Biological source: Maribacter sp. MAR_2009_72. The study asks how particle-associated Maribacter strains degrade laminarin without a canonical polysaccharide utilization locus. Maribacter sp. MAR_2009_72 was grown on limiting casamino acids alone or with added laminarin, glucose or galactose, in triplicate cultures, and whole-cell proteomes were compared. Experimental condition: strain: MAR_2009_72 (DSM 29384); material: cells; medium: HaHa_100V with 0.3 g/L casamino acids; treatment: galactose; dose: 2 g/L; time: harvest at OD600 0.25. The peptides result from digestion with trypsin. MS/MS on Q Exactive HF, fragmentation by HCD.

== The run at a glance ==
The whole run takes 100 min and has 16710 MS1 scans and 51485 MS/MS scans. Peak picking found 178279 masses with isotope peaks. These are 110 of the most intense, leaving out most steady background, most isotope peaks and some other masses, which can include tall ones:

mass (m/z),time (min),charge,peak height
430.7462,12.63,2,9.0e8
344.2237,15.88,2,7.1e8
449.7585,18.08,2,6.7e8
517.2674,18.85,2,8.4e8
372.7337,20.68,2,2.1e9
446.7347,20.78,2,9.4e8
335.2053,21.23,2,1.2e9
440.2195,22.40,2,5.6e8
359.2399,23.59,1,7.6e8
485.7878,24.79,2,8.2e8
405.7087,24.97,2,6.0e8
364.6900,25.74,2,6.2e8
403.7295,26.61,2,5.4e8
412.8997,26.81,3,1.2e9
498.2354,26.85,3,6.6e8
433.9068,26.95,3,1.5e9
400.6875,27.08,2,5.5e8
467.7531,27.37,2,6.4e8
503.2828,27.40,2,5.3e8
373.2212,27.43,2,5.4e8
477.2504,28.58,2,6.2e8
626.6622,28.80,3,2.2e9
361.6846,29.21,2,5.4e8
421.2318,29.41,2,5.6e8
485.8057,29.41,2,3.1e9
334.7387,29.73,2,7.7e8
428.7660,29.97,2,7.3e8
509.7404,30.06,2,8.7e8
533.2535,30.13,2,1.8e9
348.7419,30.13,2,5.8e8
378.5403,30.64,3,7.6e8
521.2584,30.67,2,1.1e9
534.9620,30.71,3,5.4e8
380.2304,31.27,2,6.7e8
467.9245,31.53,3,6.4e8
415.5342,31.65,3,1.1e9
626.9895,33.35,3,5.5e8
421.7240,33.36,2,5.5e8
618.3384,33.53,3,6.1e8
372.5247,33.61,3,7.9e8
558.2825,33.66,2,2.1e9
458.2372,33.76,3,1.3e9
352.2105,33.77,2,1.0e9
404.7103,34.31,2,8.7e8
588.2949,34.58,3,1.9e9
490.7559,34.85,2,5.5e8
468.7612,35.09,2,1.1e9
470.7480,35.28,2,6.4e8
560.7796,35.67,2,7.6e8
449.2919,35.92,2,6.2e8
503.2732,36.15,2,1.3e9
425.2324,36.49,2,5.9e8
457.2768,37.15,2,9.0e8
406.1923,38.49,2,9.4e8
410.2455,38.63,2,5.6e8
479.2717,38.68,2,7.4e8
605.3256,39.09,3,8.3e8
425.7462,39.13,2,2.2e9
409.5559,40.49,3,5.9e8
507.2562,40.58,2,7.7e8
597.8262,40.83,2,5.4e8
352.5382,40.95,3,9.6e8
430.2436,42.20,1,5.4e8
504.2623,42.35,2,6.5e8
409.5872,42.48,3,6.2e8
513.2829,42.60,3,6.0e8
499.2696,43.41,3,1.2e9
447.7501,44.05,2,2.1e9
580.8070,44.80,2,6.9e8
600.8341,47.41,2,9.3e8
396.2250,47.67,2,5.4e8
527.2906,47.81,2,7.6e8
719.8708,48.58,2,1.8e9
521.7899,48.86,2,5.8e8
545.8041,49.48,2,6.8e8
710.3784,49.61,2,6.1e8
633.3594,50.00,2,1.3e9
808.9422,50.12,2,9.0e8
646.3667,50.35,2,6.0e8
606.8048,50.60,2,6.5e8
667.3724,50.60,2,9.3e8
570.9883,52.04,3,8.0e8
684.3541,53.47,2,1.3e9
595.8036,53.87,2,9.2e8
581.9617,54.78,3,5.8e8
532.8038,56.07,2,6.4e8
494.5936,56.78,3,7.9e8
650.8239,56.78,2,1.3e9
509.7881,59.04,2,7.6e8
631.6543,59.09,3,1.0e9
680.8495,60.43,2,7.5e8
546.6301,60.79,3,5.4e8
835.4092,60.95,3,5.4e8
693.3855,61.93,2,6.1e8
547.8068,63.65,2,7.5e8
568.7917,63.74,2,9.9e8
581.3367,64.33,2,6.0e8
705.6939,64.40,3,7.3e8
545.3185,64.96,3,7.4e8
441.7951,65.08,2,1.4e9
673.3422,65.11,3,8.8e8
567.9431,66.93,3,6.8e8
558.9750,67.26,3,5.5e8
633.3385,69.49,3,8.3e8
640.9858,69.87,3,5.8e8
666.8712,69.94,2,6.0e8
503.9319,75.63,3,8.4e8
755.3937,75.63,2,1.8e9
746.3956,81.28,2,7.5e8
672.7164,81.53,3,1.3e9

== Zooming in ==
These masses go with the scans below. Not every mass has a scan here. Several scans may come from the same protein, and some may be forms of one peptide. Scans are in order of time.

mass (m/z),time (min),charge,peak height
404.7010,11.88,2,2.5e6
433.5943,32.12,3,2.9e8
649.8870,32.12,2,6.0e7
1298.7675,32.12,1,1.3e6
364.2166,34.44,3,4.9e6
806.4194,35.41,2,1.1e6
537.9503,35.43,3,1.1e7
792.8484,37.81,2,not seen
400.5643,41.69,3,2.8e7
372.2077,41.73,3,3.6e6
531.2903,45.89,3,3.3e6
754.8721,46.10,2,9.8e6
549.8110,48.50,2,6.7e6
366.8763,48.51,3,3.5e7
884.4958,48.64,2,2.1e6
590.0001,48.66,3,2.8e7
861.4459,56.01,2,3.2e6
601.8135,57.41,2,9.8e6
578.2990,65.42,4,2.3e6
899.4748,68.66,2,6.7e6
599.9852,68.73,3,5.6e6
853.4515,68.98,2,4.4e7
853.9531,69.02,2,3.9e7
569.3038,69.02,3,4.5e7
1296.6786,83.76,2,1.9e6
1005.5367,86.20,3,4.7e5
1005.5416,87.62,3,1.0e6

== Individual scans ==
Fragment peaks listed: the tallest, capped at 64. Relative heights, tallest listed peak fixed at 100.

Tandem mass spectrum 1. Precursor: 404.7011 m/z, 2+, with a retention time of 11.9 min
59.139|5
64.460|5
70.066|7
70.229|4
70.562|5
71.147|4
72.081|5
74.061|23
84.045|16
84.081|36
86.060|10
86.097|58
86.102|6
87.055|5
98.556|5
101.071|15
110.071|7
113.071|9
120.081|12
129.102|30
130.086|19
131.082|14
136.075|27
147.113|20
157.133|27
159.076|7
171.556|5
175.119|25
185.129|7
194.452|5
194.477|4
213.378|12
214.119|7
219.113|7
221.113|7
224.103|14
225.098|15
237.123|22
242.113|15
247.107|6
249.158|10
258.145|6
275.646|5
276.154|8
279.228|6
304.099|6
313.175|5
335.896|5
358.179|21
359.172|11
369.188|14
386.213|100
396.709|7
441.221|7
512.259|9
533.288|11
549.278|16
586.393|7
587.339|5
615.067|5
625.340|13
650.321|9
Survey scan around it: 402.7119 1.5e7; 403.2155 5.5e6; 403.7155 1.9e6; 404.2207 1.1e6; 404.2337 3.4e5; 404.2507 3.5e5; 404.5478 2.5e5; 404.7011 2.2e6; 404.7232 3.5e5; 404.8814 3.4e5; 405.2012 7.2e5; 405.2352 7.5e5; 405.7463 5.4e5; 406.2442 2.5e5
Leading candidate: GTTYPNR (0.55)
Ion assignments:
| m/z | ion |
|---|---|
| 386.213 | y3 |
| 136.075 | immonium Y |
| 175.119 | y1 |
| 74.061 | immonium T |
| 549.278 | y4 |
| 242.113 | b3-H2O |
| 131.082 | a2 |
| 369.188 | y3-NH3 |
| 650.321 | y5 |
| 70.066 | immonium P |
| 159.076 | b2 |
| 87.055 | immonium N |

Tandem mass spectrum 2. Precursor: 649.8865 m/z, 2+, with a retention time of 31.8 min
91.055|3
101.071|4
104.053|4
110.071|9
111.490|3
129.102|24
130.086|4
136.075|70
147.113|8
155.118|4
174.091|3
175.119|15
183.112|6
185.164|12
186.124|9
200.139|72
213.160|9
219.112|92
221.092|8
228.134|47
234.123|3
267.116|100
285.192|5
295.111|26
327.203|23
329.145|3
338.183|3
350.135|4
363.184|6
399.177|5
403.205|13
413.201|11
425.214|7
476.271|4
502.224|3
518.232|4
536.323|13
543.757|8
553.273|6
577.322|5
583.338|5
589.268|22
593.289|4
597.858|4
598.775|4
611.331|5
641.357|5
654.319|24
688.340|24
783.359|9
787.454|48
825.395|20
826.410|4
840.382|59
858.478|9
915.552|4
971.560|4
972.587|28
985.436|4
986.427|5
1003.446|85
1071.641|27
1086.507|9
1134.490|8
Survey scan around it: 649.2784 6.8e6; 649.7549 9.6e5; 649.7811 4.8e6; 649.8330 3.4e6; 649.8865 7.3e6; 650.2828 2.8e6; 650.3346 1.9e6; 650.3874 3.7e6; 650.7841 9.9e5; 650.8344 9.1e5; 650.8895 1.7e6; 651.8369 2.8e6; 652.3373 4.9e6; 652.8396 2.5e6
Leading candidate: NIVGKPLTLSEK (0.99)
Ion assignments:
| m/z | ion |
|---|---|
| 200.139 | a2 |
| 787.454 | y7 |
| 228.134 | b2 |
| 1071.641 | y10 |
| 129.102 | y1-H2O |
| 327.203 | b3 |
| 536.323 | y10++ |
| 147.113 | y1 |
| 363.184 | y3 |
| 577.322 | y5 |
| 285.192 | int. VGK |
| 130.086 | y1-NH3 |
| 915.552 | y8 |
| 476.271 | y4 |
Apparently also in the isolation window: YMYGETQSYR [z=2] - y1 175.119, b2 295.111, y2 338.183, y3 425.214, y4 553.273, y5 654.319, y6 783.359, y7 840.382, y8 1003.446, y9 1134.490

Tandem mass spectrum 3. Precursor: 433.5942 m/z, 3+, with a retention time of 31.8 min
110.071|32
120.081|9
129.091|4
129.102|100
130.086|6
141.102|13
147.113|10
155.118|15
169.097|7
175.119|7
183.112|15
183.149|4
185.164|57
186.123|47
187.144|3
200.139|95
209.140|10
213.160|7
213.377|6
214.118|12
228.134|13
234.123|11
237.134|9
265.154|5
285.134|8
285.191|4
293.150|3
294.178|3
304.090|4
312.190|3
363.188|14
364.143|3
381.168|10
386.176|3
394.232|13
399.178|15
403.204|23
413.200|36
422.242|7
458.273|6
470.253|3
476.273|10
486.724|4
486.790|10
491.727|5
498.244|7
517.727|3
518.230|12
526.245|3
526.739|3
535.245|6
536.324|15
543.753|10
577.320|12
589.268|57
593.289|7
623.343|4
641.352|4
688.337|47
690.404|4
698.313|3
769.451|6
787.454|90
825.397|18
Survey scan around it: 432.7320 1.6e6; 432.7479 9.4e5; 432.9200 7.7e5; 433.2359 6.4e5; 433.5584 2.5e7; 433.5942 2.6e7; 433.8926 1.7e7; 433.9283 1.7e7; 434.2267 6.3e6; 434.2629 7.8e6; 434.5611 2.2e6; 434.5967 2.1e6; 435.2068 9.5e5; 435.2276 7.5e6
Same neutral mass as scan 2, at another charge and at about the same time. Shared peaks include that scan's b2, y1, y3, y4, y5, y7 and y10++.
Leading candidate: NIVGKPLTLSEK (0.99)
Ion assignments:
| m/z | ion |
|---|---|
| 129.102 | y1-H2O |
| 200.139 | a2 |
| 787.454 | y7 |
| 536.324 | y10++ |
| 363.188 | y3 |
| 394.232 | y7++ |
| 228.134 | b2 |
| 577.320 | y5 |
| 486.790 | y9++ |
| 476.273 | y4 |
| 147.113 | y1 |
| 769.451 | y7-H2O |
| 458.273 | y8++ |
| 130.086 | y1-NH3 |
| 690.404 | y6 |
| 641.352 | int. PLTLSE |
| 285.191 | int. VGK |
| 312.190 | int. PLT |
Apparently also in the isolation window: LVNFHVADNNR [z=3] - y1 175.119, b2 213.160, y3 403.204, y4 518.230, y5 589.268, y6 688.337, y7 825.397

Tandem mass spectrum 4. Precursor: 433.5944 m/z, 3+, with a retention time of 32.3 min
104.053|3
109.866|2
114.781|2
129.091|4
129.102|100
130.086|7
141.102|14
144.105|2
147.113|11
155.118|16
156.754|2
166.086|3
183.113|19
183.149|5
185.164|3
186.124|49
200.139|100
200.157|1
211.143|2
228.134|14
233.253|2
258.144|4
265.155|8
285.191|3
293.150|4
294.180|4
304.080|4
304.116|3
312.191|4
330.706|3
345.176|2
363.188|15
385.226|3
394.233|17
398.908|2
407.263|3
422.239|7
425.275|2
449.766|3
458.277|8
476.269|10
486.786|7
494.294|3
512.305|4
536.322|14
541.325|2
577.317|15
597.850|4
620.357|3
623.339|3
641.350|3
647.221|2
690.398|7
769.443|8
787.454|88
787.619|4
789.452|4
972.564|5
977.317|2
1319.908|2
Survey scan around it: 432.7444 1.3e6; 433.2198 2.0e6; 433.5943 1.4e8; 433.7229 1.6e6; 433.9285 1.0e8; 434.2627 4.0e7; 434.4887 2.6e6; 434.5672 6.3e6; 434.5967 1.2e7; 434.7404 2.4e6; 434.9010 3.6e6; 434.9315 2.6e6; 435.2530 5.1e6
The same precursor as scan 3. Recurring here: that scan's y4, y5, y6, y7, y7++, y8++, y9++ and y10++.
Leading candidate: NIVGKPLTLSEK (0.99)
Ion assignments:
| m/z | ion |
|---|---|
| 129.102 | y1-H2O |
| 200.139 | a2 |
| 787.454 | y7 |
| 186.124 | int. GK |
| 394.233 | y7++ |
| 577.317 | y5 |
| 363.188 | y3 |
| 536.322 | y10++ |
| 228.134 | b2 |
| 147.113 | y1 |
| 476.269 | y4 |
| 458.277 | y8++ |
| 769.443 | y7-H2O |
| 486.786 | y9++ |
| 130.086 | y1-NH3 |
| 690.398 | y6 |
| 183.149 | int. PL-CO |
| 972.564 | y9 |
| 294.180 | int. PLT-H2O |
| 312.191 | int. PLT |
| 258.144 | y2-H2O |
| 512.305 | b10++ |
| 385.226 | y7-H2O++ |
| 285.191 | int. VGK |
| 641.350 | int. PLTLSE |
| 449.766 | y8-NH3++ |
| 211.143 | int. PL |
| 425.275 | int. PLTL |
| 345.176 | y3-H2O |

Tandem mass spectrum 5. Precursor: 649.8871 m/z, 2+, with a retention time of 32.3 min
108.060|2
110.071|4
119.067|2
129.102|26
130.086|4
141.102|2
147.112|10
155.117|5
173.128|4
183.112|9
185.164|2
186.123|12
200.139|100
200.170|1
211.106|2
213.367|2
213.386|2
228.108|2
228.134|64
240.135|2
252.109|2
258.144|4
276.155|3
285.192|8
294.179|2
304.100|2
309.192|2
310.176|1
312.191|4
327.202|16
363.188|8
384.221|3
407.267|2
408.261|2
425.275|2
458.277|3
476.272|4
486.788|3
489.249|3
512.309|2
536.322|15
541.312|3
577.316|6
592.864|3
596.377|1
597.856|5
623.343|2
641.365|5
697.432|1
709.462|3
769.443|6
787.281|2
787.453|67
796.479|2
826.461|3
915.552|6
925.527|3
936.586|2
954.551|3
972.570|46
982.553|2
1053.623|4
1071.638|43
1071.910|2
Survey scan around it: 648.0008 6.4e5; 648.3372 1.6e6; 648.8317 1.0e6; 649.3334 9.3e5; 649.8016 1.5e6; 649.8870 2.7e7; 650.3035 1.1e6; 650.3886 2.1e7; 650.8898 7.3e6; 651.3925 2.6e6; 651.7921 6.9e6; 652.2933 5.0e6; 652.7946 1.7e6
Same neutral mass as scan 3, in a different charge state. The peaks in common include that scan's y1, y3, y4, y5, y7, y8++, y9++ and y10++.
Leading candidate: NIVGKPLTLSEK (0.99)
Ion assignments:
| m/z | ion |
|---|---|
| 200.139 | a2 |
| 787.453 | y7 |
| 228.134 | b2 |
| 972.570 | y9 |
| 1071.638 | y10 |
| 129.102 | y1-H2O |
| 327.202 | b3 |
| 536.322 | y10++ |
| 186.123 | int. GK |
| 147.112 | y1 |
| 285.192 | int. VGK |
| 363.188 | y3 |
| 915.552 | y8 |
| 769.443 | y7-H2O |
| 577.316 | y5 |
| 130.086 | y1-NH3 |
| 476.272 | y4 |
| 1053.623 | y10-H2O |
| 312.191 | int. PLT |
| 258.144 | y2-H2O |
| 276.155 | y2 |
| 486.788 | y9++ |
| 592.864 | y11++ |
| 954.551 | y9-H2O |
| 384.221 | b4 |
| 458.277 | y8++ |
| 512.309 | b10++ |
| 425.275 | int. PLTL |
| 936.586 | b9 |
| 211.106 | b2-NH3 |
| 294.179 | int. PLT-H2O |
| 309.192 | b3-H2O |
| 310.176 | b3-NH3 |

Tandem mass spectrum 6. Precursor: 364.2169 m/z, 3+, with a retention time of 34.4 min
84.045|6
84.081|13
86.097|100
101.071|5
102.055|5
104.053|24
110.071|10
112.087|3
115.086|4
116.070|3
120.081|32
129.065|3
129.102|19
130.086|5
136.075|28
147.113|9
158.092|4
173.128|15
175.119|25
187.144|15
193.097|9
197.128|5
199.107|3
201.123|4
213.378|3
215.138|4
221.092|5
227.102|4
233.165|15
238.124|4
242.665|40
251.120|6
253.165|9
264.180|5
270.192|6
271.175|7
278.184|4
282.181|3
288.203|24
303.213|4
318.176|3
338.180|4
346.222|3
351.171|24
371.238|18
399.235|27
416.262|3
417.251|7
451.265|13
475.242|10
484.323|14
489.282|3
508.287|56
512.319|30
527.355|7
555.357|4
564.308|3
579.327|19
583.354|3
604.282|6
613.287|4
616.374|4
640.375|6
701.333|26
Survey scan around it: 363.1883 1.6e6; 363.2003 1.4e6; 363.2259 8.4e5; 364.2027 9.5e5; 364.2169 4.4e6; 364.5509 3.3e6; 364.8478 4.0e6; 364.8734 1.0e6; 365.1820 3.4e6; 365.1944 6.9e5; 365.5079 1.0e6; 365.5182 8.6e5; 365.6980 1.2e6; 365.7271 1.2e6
Leading candidate: IREIAGYLR (0.99)
Source protein: DnaJ like chaperone protein (SAMN05192540_1328, A0A1H4LJB1, Maribacter dokdonensis)
Ion assignments:
| m/z | ion |
|---|---|
| 86.097 | immonium L/I |
| 508.287 | y4 |
| 512.319 | b4 |
| 136.075 | immonium Y |
| 399.235 | b3 |
| 175.119 | y1 |
| 288.203 | y2 |
| 579.327 | y5 |
| 371.238 | a3 |
| 484.323 | a4 |
| 451.265 | y3 |
| 193.097 | int. GY-CO |
| 253.165 | b2-NH3 |
| 271.175 | y2-NH3 |
| 640.375 | b6 |
| 84.045 | immonium E-H2O |
| 270.192 | b2 |
| 221.092 | int. GY |
| 102.055 | immonium E |
| 101.071 | int. AG-CO |
| 555.357 | a5 |
| 158.092 | y1-NH3 |
| 489.282 | y8++ |
| 583.354 | b5 |
| 129.065 | int. AG |
| 112.087 | immonium R-NH3 |

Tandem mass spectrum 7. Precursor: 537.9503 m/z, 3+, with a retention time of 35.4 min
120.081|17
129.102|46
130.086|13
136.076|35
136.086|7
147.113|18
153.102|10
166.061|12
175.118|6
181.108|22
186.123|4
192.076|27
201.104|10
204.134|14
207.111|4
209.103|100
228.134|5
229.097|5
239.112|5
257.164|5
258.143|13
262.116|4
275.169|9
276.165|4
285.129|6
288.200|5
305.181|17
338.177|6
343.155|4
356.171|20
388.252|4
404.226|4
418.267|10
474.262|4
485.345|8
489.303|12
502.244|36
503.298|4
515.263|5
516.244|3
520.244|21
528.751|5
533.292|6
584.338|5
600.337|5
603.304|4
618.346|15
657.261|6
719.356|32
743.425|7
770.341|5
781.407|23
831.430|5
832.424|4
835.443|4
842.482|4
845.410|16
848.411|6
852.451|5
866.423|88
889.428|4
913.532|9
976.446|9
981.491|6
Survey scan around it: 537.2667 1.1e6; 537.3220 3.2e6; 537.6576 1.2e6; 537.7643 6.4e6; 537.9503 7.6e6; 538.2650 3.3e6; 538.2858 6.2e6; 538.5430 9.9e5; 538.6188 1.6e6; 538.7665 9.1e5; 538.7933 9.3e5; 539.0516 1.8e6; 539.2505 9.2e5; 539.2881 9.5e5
Leading candidate: FKQVQEAYETIQK (0.99)
Source protein: DnaJ like chaperone protein (SAMN05192540_1328, A0A1H4LJB1, Maribacter dokdonensis)
Ion assignments:
| m/z | ion |
|---|---|
| 129.102 | y1-H2O |
| 136.076 | immonium Y |
| 781.407 | y6 |
| 147.113 | y1 |
| 120.081 | immonium F |
| 618.346 | y5 |
| 258.143 | y2-NH3 |
| 130.086 | y1-NH3 |
| 489.303 | y4 |
| 275.169 | y2 |
| 981.491 | y8 |
| 600.337 | y5-H2O |
| 852.451 | y7 |
| 831.430 | b7 |
| 404.226 | b3 |
| 388.252 | y3 |
| 503.298 | b4 |

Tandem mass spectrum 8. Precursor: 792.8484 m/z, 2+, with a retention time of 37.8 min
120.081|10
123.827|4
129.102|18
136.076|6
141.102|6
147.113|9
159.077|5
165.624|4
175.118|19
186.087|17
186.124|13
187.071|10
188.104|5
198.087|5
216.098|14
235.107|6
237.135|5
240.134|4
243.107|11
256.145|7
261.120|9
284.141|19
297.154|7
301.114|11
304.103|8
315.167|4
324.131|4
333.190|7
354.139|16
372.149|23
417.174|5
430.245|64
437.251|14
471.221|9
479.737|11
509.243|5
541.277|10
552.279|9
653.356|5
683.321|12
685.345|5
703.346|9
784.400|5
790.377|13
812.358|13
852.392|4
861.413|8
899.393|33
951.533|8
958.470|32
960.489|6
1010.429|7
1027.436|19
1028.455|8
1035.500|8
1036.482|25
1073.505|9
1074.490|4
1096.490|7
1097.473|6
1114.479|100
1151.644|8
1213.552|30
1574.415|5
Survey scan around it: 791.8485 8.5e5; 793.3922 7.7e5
Leading candidate: ADGQVSQSEMDYVR (0.99)
Source protein: DnaJ like chaperone protein (SAMN05192540_1328, A0A1H4LJB1, Maribacter dokdonensis)
Ion assignments:
| m/z | ion |
|---|---|
| 1114.479 | y9 |
| 899.393 | y7 |
| 1213.552 | y10 |
| 372.149 | b4 |
| 1027.436 | y8 |
| 175.118 | y1 |
| 186.087 | int. GQ |
| 354.139 | b4-H2O |
| 216.098 | a3 |
| 437.251 | y3 |
| 812.358 | y6 |
| 683.321 | y5 |
| 301.114 | int. DGQ |
| 187.071 | b2 |
| 471.221 | b5 |
| 552.279 | y4 |
| 1010.429 | y8-NH3 |
| 297.154 | int. QVS-H2O |
| 1096.490 | y9-H2O |
| 136.076 | immonium Y |
| 1097.473 | y9-NH3 |
| 159.077 | a2 |
| 315.167 | int. QVS |

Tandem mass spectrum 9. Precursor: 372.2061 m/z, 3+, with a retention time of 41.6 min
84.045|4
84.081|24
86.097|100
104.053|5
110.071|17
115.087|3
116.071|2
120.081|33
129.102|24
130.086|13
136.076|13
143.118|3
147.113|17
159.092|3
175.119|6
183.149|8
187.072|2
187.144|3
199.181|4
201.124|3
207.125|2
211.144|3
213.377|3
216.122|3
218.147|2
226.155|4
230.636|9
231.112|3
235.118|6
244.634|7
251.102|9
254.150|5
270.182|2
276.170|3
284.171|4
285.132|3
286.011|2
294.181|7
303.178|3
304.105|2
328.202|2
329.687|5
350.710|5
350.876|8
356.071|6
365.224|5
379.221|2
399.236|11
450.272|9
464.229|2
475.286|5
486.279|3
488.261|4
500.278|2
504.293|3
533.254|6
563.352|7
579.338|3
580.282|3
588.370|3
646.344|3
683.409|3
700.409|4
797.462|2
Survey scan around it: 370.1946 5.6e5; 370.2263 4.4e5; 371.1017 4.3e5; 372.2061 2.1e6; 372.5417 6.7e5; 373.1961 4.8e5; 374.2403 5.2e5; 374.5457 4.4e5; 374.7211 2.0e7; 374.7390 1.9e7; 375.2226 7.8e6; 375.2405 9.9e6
Leading candidate: M[Oxidation]GIPHIGVFK (0.99)
Ion assignments:
| m/z | ion |
|---|---|
| 86.097 | immonium L/I |
| 120.081 | immonium F |
| 129.102 | y1-H2O |
| 84.081 | immonium K-NH3 |
| 147.113 | y1 |
| 110.071 | immonium H |
| 130.086 | y1-NH3 |
| 399.236 | y7++ |
| 450.272 | y4 |
| 183.149 | int. IP-CO |
| 350.876 | precursor-CH4SO+++ |
| 294.181 | y2 |
| 563.352 | y5 |
| 235.118 | int. PH |
| 350.710 | y6++ |
| 254.150 | b3-CH4SO |
| 104.053 | immonium M |
| 488.261 | b5-CH4SO |
| 700.409 | y6 |
| 211.144 | int. IP |
| 504.293 | int. PHIGV |
| 276.170 | y2-H2O |
| 207.125 | int. PH-CO |
| 270.182 | int. IGV |
| 797.462 | y7 |

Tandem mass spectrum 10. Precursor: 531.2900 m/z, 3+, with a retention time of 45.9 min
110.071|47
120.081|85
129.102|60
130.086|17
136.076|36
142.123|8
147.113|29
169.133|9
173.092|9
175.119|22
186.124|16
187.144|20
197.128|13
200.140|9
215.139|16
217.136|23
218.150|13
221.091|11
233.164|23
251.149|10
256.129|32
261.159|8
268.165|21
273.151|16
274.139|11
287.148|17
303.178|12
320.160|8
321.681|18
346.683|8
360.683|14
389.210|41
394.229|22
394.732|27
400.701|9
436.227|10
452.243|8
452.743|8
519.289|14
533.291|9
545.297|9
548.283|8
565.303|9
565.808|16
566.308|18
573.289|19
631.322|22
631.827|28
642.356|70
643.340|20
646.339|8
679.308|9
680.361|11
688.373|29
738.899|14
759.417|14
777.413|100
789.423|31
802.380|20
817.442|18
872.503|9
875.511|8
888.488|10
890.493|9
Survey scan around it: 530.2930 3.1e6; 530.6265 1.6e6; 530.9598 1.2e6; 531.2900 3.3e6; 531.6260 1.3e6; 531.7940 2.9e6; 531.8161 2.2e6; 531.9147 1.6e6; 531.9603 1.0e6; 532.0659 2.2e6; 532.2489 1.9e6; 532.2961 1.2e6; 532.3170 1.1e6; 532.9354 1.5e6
Leading candidate: HLGQHFLIDEAIAK (0.99)
Ion assignments:
| m/z | ion |
|---|---|
| 120.081 | immonium F |
| 129.102 | y1-H2O |
| 110.071 | immonium H |
| 147.113 | y1 |
| 631.827 | b11++ isotope |
| 631.322 | b11++ |
| 573.289 | b5 |
| 287.148 | b5++ |
| 130.086 | y1-NH3 |
| 759.417 | y7 |
| 360.683 | b6++ |
| 218.150 | y2 |
| 436.227 | b4 |
| 251.149 | b2 |
| 545.297 | a5 |
| 200.140 | y2-H2O |
| 872.503 | y8 |
| 646.339 | y6 |
Apparently also in the isolation window: SSVFPELQR [z=2] - y1 175.119, b3 274.139, y2 303.178, y5 642.356, y6 789.423, y7 888.488

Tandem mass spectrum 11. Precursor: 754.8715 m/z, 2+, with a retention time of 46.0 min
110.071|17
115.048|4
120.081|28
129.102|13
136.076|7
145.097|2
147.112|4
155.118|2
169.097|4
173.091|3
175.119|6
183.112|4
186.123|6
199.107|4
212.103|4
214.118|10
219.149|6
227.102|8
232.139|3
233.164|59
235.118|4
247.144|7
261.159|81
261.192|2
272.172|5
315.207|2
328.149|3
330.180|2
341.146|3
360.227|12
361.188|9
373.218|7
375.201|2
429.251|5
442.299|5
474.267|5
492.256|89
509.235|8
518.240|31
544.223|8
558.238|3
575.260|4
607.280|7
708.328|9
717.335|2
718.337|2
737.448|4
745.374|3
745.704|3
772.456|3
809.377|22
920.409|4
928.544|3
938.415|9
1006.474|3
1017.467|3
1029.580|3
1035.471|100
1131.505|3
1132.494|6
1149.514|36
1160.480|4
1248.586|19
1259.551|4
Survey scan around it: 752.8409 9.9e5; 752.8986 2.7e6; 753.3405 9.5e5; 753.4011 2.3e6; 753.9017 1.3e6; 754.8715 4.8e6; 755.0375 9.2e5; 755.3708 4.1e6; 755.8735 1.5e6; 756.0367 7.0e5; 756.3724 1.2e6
Leading candidate: IFVNPETTDPYGR (0.99)
Ion assignments:
| m/z | ion |
|---|---|
| 1035.471 | y9 |
| 492.256 | y4 |
| 261.159 | b2 |
| 233.164 | a2 |
| 1149.514 | y10 |
| 518.240 | y9++ |
| 120.081 | immonium F |
| 809.377 | y7 |
| 1248.586 | y11 |
| 360.227 | b3 |
| 214.118 | int. VN |
| 708.328 | y6 |
| 938.415 | y8 |
| 361.188 | int. FVN |
| 227.102 | int. PE |
| 509.235 | y9-H2O++ |
| 544.223 | int. PETTD |
| 607.280 | y5 |
| 247.144 | int. FV |
| 136.076 | immonium Y |
| 175.119 | y1 |
| 219.149 | int. FV-CO |
| 1132.494 | y10-NH3 |
| 186.123 | int. VN-CO |
| 474.267 | b4 |
| 920.409 | y8-H2O |
| 575.260 | y10++ |
| 199.107 | int. PE-CO |
| 212.103 | int. NP |
| 328.149 | int. PET |
| 232.139 | y2 |
| 1017.467 | y9-H2O |
| 341.146 | int. NPE |
| 1131.505 | y10-H2O |

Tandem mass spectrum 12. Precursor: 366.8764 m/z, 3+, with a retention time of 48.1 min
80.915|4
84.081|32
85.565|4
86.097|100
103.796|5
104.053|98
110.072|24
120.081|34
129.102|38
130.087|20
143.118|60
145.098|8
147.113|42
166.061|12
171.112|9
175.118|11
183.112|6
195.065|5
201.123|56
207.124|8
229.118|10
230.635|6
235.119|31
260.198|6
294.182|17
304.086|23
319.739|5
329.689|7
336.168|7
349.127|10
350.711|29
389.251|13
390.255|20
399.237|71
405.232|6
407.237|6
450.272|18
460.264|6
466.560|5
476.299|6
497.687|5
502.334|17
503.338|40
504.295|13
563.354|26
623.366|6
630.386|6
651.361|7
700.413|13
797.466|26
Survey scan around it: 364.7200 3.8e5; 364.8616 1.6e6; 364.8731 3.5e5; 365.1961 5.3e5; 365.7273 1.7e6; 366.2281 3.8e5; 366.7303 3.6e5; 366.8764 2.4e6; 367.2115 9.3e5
Compared with scan 9, the neutral mass is about 15.99 Da lighter. The peaks in common include scan 9's y1, y2, y4, y5, y6, y6++, y7 and y7++.
Leading candidate: MGIPHIGVFK (0.99)
Ion assignments:
| m/z | ion |
|---|---|
| 86.097 | immonium L/I |
| 104.053 | immonium M |
| 399.237 | y7++ |
| 143.118 | int. GI-CO |
| 147.113 | y1 |
| 129.102 | y1-H2O |
| 120.081 | immonium F |
| 84.081 | immonium K-NH3 |
| 235.119 | int. PH |
| 350.711 | y6++ |
| 563.354 | y5 |
| 797.466 | y7 |
| 110.072 | immonium H |
| 130.087 | y1-NH3 |
| 450.272 | y4 |
| 294.182 | y2 |
| 504.295 | int. PHIGV |
| 700.413 | y6 |
| 171.112 | int. GI |
| 207.124 | int. PH-CO |
| 651.361 | int. PHIGVF |
| 407.237 | int. HIGV |

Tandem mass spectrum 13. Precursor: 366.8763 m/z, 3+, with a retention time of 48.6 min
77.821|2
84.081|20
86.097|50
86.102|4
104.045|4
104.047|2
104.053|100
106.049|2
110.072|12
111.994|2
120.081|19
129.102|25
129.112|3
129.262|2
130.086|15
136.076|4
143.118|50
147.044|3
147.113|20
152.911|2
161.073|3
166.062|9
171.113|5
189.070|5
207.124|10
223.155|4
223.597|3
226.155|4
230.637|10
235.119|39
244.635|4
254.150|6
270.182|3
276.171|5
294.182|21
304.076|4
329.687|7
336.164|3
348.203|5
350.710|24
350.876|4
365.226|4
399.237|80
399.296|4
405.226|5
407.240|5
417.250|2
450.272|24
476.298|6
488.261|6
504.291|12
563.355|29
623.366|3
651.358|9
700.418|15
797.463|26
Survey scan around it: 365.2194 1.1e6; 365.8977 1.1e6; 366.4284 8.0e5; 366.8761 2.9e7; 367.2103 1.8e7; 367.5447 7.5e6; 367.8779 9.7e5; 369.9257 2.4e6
The same precursor as scan 12. Recurring here: that scan's y1, y2, y4, y5, y6, y6++, y7 and y7++.
Leading candidate: MGIPHIGVFK (0.99)
Ion assignments:
| m/z | ion |
|---|---|
| 104.053 | immonium M |
| 399.237 | y7++ |
| 143.118 | int. GI-CO |
| 86.097 | immonium L/I |
| 235.119 | int. PH |
| 563.355 | y5 |
| 797.463 | y7 |
| 129.102 | y1-H2O |
| 450.272 | y4 |
| 350.710 | y6++ |
| 294.182 | y2 |
| 147.113 | y1 |
| 84.081 | immonium K-NH3 |
| 120.081 | immonium F |
| 130.086 | y1-NH3 |
| 700.418 | y6 |
| 504.291 | int. PHIGV |
| 110.072 | immonium H |
| 207.124 | int. PH-CO |
| 651.358 | int. PHIGVF |
| 407.240 | int. HIGV |
| 276.171 | y2-H2O |
| 189.070 | b2 |
| 171.113 | int. GI |
| 405.226 | int. GIPH |
| 348.203 | int. IPH |
| 270.182 | int. IGV |
| 161.073 | a2 |
| 417.250 | int. IGVF |

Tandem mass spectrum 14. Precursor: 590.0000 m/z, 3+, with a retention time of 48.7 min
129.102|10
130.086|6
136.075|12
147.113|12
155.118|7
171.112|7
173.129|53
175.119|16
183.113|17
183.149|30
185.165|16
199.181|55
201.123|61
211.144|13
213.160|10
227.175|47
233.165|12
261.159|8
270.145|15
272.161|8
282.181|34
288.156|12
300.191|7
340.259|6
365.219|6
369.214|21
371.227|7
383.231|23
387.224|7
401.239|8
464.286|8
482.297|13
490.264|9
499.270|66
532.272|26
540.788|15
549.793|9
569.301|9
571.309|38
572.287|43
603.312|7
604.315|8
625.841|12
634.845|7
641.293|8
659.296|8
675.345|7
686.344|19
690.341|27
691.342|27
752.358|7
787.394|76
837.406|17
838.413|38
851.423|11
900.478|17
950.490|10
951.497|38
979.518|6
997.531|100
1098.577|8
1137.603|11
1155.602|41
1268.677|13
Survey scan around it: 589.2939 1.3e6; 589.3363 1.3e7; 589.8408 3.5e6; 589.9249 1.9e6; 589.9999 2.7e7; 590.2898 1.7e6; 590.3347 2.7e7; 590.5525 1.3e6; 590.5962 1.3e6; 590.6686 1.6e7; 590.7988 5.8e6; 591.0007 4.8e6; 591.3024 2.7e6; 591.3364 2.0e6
Leading candidate: LSVTVIGTPITDTSHVK (0.99)
Ion assignments:
| m/z | ion |
|---|---|
| 997.531 | y9 |
| 787.394 | y7 |
| 499.270 | y9++ |
| 201.123 | b2 |
| 173.129 | a2 |
| 1155.602 | y11 |
| 282.181 | b3-H2O |
| 183.149 | int. PI-CO |
| 383.231 | b4-H2O |
| 369.214 | int. IGTP |
| 686.344 | y6 |
| 900.478 | y8 |
| 183.113 | b2-H2O |
| 185.165 | int. VI-CO |
| 540.788 | y10-H2O++ |
| 270.145 | int. SVT-H2O |
| 482.297 | b5-H2O |
| 211.144 | int. PI |
| 1268.677 | y12 |
| 625.841 | y12-H2O++ |
| 147.113 | y1 |
| 288.156 | int. SVT |
| 129.102 | y1-H2O |
| 213.160 | int. VI |
| 490.264 | y9-H2O++ |
| 549.793 | y10++ |
| 569.301 | y11-H2O++ |
| 401.239 | b4 |
| 1098.577 | y10 |
| 272.161 | int. IGT |
| 634.845 | y12++ |
| 300.191 | b3 |
| 387.224 | int. SVTV |
| 171.112 | int. IG |
| 371.227 | int. TVIG |
| 130.086 | y1-NH3 |
| 979.518 | y9-H2O |
Apparently also in the isolation window: LIIFSAPSGSGK [z=2] - b2 227.175, b3 340.259, y6 532.272, y7 603.312, y8 690.341, y9 837.406, y10 950.490

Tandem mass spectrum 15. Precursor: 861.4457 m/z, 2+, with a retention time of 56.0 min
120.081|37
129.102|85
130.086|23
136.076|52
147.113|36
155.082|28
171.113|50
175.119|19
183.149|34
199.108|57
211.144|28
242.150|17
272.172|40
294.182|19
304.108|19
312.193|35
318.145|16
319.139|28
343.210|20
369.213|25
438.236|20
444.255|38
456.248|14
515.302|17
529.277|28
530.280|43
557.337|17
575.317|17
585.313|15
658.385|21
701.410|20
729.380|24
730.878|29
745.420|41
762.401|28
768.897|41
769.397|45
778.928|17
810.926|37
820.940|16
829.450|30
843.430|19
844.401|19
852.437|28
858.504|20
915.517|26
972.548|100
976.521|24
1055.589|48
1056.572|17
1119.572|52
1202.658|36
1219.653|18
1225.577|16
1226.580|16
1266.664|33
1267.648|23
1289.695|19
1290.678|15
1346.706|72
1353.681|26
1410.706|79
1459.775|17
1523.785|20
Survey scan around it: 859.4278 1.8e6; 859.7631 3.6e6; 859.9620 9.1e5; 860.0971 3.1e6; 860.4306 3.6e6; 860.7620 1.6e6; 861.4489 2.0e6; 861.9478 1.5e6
Leading candidate: TPIGSFM[Oxidation]GGLSTITAPR (0.99)
Ion assignments:
| m/z | ion |
|---|---|
| 972.548 | y10 |
| 1410.706 | y14 |
| 1346.706 | y14-CH4SO |
| 199.108 | b2 |
| 1119.572 | y11 |
| 171.113 | a2 |
| 1055.589 | y11-CH4SO |
| 745.420 | y7 |
| 272.172 | y2 |
| 444.255 | y4 |
| 810.926 | y16++ |
| 120.081 | immonium F |
| 1202.658 | y12-CH4SO |
| 312.193 | b3 |
| 183.149 | int. PI-CO |
| 1266.664 | y12 |
| 829.450 | precursor-CH4SO++ |
| 762.401 | y15++ |
| 852.437 | precursor-H2O++ |
| 211.144 | int. PI |
| 915.517 | y9 |
| 1353.681 | y13 |
| 369.213 | b4 |
| 658.385 | y6 |
| 343.210 | y3 |
| 438.236 | b5-H2O |
| 858.504 | y8 |
| 1523.785 | y15 |
| 294.182 | b3-H2O |
| 175.119 | y1 |
| 778.928 | y16-CH4SO++ |
| 557.337 | y5 |
| 585.313 | b6-H2O |
| 456.248 | b5 |

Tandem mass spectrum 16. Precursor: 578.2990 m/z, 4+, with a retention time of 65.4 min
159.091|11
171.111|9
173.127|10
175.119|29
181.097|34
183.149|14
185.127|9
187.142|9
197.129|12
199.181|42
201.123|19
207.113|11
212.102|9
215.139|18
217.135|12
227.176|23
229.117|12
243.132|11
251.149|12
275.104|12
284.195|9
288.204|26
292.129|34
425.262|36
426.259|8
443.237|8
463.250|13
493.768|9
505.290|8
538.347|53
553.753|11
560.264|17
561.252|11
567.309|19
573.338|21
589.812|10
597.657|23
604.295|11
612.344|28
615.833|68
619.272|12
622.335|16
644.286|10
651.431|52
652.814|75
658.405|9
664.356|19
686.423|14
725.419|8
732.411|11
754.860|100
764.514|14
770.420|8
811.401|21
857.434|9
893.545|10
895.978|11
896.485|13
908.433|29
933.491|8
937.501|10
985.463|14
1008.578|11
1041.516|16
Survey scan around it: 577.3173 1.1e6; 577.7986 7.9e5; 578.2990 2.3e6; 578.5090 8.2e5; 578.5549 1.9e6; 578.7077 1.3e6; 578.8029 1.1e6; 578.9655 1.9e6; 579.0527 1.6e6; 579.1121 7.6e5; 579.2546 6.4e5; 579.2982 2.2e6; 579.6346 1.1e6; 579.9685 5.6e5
Leading candidate: YQLDPNQKEWDEIILHIR (0.90)
Ion assignments:
| m/z | ion |
|---|---|
| 538.347 | y4 |
| 651.431 | y5 |
| 425.262 | y3 |
| 292.129 | b2 |
| 175.119 | y1 |
| 288.204 | y2 |
| 597.657 | y14+++ |
| 764.514 | y6 |
| 896.485 | y14++ isotope |
| 275.104 | b2-NH3 |
| 1008.578 | y8 |
| 895.978 | y14++ |
| 159.091 | immonium W |

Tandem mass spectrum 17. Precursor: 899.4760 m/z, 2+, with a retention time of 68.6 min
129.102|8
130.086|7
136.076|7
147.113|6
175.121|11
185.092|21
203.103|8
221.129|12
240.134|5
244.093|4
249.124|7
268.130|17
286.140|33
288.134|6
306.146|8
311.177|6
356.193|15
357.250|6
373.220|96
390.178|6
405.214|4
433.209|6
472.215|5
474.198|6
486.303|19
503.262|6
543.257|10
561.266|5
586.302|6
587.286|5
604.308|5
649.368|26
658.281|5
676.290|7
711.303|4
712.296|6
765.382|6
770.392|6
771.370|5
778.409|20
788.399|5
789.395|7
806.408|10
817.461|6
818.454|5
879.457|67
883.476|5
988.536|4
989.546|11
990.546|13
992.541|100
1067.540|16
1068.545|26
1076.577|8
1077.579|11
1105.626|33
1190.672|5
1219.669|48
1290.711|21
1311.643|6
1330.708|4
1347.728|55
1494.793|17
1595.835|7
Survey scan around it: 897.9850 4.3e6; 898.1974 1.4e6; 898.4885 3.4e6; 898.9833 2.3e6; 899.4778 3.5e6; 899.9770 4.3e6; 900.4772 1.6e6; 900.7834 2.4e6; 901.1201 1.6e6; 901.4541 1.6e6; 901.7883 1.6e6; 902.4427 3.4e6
Leading candidate: TTTFGANIITEYIPTR (0.99)
Ion assignments:
| m/z | ion |
|---|---|
| 992.541 | y8 |
| 373.220 | y3 |
| 879.457 | y7 |
| 1347.728 | y12 |
| 1219.669 | y10 |
| 286.140 | b3-H2O |
| 1105.626 | y9 |
| 649.368 | y5 |
| 185.092 | b2-H2O |
| 1290.711 | y11 |
| 778.409 | y6 |
| 486.303 | y4 |
| 1494.793 | y13 |
| 356.193 | y3-NH3 |
| 221.129 | int. TF-CO |
| 175.121 | y1 |
| 806.408 | b8 |
| 203.103 | b2 |
| 306.146 | int. TFG |
| 136.076 | immonium Y |
| 249.124 | int. TF |
| 1595.835 | y14 |
| 676.290 | b7-NH3 |
| 433.209 | b4-H2O |
| 288.134 | int. TFG-H2O |
| 390.178 | int. FGAN |
| 561.266 | b6-H2O |
| 788.399 | b8-H2O |
| 1330.708 | y12-NH3 |

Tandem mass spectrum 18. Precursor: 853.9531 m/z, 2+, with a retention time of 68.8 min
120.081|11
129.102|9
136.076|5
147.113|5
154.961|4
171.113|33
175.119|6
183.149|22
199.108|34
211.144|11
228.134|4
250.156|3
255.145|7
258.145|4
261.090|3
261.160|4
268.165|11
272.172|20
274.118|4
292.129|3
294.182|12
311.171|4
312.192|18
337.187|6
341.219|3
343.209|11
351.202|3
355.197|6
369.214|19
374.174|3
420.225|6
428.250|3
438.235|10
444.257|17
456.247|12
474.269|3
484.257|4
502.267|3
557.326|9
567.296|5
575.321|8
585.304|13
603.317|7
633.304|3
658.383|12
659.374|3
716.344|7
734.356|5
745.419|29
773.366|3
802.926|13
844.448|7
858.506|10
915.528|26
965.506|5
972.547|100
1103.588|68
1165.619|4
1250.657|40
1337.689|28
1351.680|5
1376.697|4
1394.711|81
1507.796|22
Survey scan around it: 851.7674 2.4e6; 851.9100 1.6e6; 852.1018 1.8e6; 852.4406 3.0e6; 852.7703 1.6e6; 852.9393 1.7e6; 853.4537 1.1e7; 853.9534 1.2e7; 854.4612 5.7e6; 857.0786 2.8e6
Leading candidate: TPIGSFMGGLSTITAPR isolated at M+1 (0.99)
Ion assignments:
| m/z | ion |
|---|---|
| 972.547 | y10 |
| 1394.711 | y14 |
| 1103.588 | y11 |
| 1250.657 | y12 |
| 199.108 | b2 |
| 171.113 | a2 |
| 745.419 | y7 |
| 1337.689 | y13 |
| 915.528 | y9 |
| 183.149 | int. PI-CO |
| 1507.796 | y15 |
| 272.172 | y2 |
| 369.214 | b4 |
| 312.192 | b3 |
| 444.257 | y4 |
| 585.304 | b6-H2O |
| 802.926 | y16++ |
| 456.247 | b5 |
| 658.383 | y6 |
| 294.182 | b3-H2O |
| 211.144 | int. PI |
| 268.165 | int. PIG |
| 343.209 | y3 |
| 120.081 | immonium F |
| 438.235 | b5-H2O |
| 858.506 | y8 |
| 575.321 | a6 |
| 603.317 | b6 |
| 255.145 | y2-NH3 |
| 716.344 | b7-H2O |
| 844.448 | precursor-H2O++ |
| 355.197 | int. PIGS |
| 175.119 | y1 |
| 734.356 | b7 |
| 1376.697 | y14-H2O |
| 228.134 | int. GGL |
| 274.118 | int. GSF-H2O |
| 258.145 | int. IGS |
| 502.267 | int. PIGSF |
| 633.304 | int. PIGSFM |
| 773.366 | b8-H2O |
| 351.202 | b4-H2O |
| 428.250 | a5 |
| 341.219 | a4 |
| 292.129 | int. GSF |

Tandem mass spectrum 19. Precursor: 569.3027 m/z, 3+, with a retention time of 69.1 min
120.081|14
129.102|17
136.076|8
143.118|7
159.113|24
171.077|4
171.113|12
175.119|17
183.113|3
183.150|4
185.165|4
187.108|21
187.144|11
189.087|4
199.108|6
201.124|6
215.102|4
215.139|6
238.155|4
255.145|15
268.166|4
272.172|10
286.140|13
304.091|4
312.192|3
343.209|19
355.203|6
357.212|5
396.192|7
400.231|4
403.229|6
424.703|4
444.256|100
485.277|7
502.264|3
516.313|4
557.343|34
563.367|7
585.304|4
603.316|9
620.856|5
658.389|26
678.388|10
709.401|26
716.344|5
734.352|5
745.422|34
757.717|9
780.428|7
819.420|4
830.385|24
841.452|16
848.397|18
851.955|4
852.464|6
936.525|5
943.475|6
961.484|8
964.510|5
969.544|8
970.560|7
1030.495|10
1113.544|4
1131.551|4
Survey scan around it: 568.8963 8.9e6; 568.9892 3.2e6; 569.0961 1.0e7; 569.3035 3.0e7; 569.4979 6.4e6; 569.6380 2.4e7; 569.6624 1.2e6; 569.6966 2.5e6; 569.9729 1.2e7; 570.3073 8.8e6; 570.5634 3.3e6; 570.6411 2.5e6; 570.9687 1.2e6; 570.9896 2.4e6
Against scan 15, the neutral mass is about 15.99 Da lighter. The peaks in common include scan 15's b3, y1, y2, y3, y4, y5, y6 and y7.
Leading candidate: TPIGSFMGGLSTITAPR (0.99)
Ion assignments:
| m/z | ion |
|---|---|
| 444.256 | y4 |
| 557.343 | y5 |
| 745.422 | y7 |
| 658.389 | y6 |
| 830.385 | b9-H2O |
| 343.209 | y3 |
| 848.397 | b9 |
| 175.119 | y1 |
| 255.145 | y2-NH3 |
| 120.081 | immonium F |
| 171.113 | a2 |
| 187.144 | int. TI-CO |
| 272.172 | y2 |
| 1030.495 | b11-H2O |
| 603.316 | b6 |
| 961.484 | b10 |
| 943.475 | b10-H2O |
| 215.139 | int. TI |
| 201.124 | int. LS |
| 199.108 | b2 |
| 734.352 | b7 |
| 716.344 | b7-H2O |
| 585.304 | b6-H2O |
| 268.166 | int. PIG |
| 171.077 | int. ST-H2O |
| 189.087 | int. ST |
| 1131.551 | b12-H2O |
| 183.113 | int. LS-H2O |
| 312.192 | b3 |
| 502.264 | int. PIGSF |

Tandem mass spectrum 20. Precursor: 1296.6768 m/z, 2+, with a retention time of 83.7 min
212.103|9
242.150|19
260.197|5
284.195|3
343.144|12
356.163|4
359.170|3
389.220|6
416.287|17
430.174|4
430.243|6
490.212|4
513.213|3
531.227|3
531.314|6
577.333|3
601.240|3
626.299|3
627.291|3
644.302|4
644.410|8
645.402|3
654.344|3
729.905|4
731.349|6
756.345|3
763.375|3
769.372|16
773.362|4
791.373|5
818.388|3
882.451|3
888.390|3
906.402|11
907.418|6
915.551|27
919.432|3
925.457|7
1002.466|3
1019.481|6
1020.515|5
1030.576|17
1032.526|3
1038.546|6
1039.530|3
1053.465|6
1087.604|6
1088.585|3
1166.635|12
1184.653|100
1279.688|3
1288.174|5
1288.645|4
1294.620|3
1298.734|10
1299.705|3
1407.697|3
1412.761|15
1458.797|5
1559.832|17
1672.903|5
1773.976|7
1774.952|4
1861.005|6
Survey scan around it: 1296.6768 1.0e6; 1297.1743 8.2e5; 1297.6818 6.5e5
Leading candidate: LQFPNMSTLFDIPGN[Deamidated]GTILDGVLK isolated at M+1 (0.90)
Ion assignments:
| m/z | ion |
|---|---|
| 1184.653 | y12 |
| 915.551 | y9 |
| 242.150 | b2 |
| 416.287 | y4 |
| 1559.832 | y15 |
| 1030.576 | y10 |
| 1412.761 | y14 |
| 1166.635 | y12-H2O |
| 343.144 | int. PNM |
| 212.103 | int. PN |
| 1773.976 | y17 |
| 531.314 | y5 |
| 389.220 | b3 |
| 1861.005 | y18 |
| 1087.604 | y11 |
| 731.349 | b6 |
| 1672.903 | y16 |
| 260.197 | y2 |
| 430.174 | int. PNMS |
| 490.212 | int. FPNM |
| 1294.620 | b11 |
| 1407.697 | b12 |
| 359.170 | int. FPN |
| 1032.526 | b9 |
| 818.388 | b7 |
| 531.227 | int. PNMST |
| 919.432 | b8 |

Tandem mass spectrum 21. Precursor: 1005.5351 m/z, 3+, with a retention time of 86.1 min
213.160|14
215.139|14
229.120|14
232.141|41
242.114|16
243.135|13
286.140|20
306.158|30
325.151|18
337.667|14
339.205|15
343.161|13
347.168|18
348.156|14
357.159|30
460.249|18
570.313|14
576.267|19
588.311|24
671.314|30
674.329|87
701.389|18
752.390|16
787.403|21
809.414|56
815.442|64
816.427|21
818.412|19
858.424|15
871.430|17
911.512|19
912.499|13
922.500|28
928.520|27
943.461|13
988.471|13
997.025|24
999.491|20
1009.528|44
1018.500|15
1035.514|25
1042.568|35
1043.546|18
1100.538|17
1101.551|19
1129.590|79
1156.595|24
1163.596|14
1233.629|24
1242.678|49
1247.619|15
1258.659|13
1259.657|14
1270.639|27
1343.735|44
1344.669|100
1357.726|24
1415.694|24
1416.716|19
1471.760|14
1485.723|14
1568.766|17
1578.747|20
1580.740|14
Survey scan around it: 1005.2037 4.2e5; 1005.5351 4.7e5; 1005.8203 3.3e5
Leading candidate: LKNDLVEVFEAVANQTLSNIDLQLDGR (0.90)
Ion assignments:
| m/z | ion |
|---|---|
| 232.141 | y2 |
| 1357.726 | b12 |
| 588.311 | y5 |
| 816.427 | y7 |
| 286.140 | y5-NH3++ |
| 911.512 | b8 |
| 1043.546 | y9 |
| 460.249 | y4 |
| 701.389 | y6 |
| 347.168 | y3 |
| 339.205 | b3-NH3 |
| 1259.657 | b11 isotope |
| 1258.659 | b11 |

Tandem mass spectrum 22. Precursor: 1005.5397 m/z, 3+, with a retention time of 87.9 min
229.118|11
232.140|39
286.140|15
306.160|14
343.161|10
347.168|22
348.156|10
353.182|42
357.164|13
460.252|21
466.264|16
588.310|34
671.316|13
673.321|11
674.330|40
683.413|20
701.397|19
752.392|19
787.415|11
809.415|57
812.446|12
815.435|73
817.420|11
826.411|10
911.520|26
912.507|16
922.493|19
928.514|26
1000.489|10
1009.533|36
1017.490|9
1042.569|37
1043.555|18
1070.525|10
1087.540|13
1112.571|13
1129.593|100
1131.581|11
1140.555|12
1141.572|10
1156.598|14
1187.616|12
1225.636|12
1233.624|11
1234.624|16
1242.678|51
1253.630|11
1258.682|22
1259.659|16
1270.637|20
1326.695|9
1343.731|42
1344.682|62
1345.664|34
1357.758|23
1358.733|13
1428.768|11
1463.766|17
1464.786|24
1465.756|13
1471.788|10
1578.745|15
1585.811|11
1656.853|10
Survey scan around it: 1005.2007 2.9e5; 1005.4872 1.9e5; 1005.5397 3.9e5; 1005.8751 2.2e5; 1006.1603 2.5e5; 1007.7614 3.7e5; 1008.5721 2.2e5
Same precursor as scan 21, but 2 min later. Shared peaks include that scan's b8, b11, y2, y3, y4, y5, y6 and y9.
Leading candidate: LKNDLVEVFEAVANQTLSNIDLQLDGR (0.90)
Ion assignments:
| m/z | ion |
|---|---|
| 232.140 | y2 |
| 588.310 | y5 |
| 911.520 | b8 |
| 1357.758 | b12 |
| 347.168 | y3 |
| 1258.682 | b11 |
| 460.252 | y4 |
| 683.413 | b6 |
| 701.397 | y6 |
| 1043.555 | y9 |
| 286.140 | int. LDG |
| 1112.571 | y10-H2O |
| 812.446 | b7 |
| 1187.616 | b10 |
| 1225.636 | y11-H2O |
| 1428.768 | b13 |
| 343.161 | int. NDL |
| 348.156 | int. FEA |
| 1326.695 | y12-H2O |

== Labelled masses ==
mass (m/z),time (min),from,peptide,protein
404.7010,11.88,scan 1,GTTYPNR (uncertain),-
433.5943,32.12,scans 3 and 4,NIVGKPLTLSEK,-
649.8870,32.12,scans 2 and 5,NIVGKPLTLSEK,-
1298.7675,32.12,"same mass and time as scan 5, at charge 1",NIVGKPLTLSEK,-
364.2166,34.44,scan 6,IREIAGYLR,DnaJ like chaperone protein (A0A1H4LJB1)
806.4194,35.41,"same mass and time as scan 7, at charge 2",FKQVQEAYETIQK,DnaJ like chaperone protein (A0A1H4LJB1)
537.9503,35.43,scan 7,FKQVQEAYETIQK,DnaJ like chaperone protein (A0A1H4LJB1)
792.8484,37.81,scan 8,ADGQVSQSEMDYVR,DnaJ like chaperone protein (A0A1H4LJB1)
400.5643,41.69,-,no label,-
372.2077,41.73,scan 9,M[Oxidation]GIPHIGVFK,-
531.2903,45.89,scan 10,HLGQHFLIDEAIAK,-
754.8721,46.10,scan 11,IFVNPETTDPYGR,-
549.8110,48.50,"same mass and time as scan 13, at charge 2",MGIPHIGVFK,-
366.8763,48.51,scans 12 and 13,MGIPHIGVFK,-
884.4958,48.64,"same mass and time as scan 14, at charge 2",LSVTVIGTPITDTSHVK,-
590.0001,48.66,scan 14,LSVTVIGTPITDTSHVK,-
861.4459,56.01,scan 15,TPIGSFM[Oxidation]GGLSTITAPR,-
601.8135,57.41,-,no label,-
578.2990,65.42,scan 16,YQLDPNQKEWDEIILHIR,-
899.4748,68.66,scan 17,TTTFGANIITEYIPTR,-
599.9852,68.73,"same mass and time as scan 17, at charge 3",TTTFGANIITEYIPTR,-
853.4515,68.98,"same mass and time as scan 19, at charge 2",TPIGSFMGGLSTITAPR,-
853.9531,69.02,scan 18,TPIGSFMGGLSTITAPR isolated at M+1,-
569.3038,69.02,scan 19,TPIGSFMGGLSTITAPR,-
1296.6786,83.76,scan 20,LQFPNMSTLFDIPGN[Deamidated]GTILDGVLK isolated at M+1,-
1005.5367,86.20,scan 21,LKNDLVEVFEAVANQTLSNIDLQLDGR,-
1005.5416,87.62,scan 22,LKNDLVEVFEAVANQTLSNIDLQLDGR,-

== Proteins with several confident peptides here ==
- Scans 6, 7 and 8: 3 peptides of DnaJ like chaperone protein (SAMN05192540_1328, A0A1H4LJB1, Maribacter dokdonensis). These scans cover residues 71-84, 155-163 and 229-241 of its 246 residues.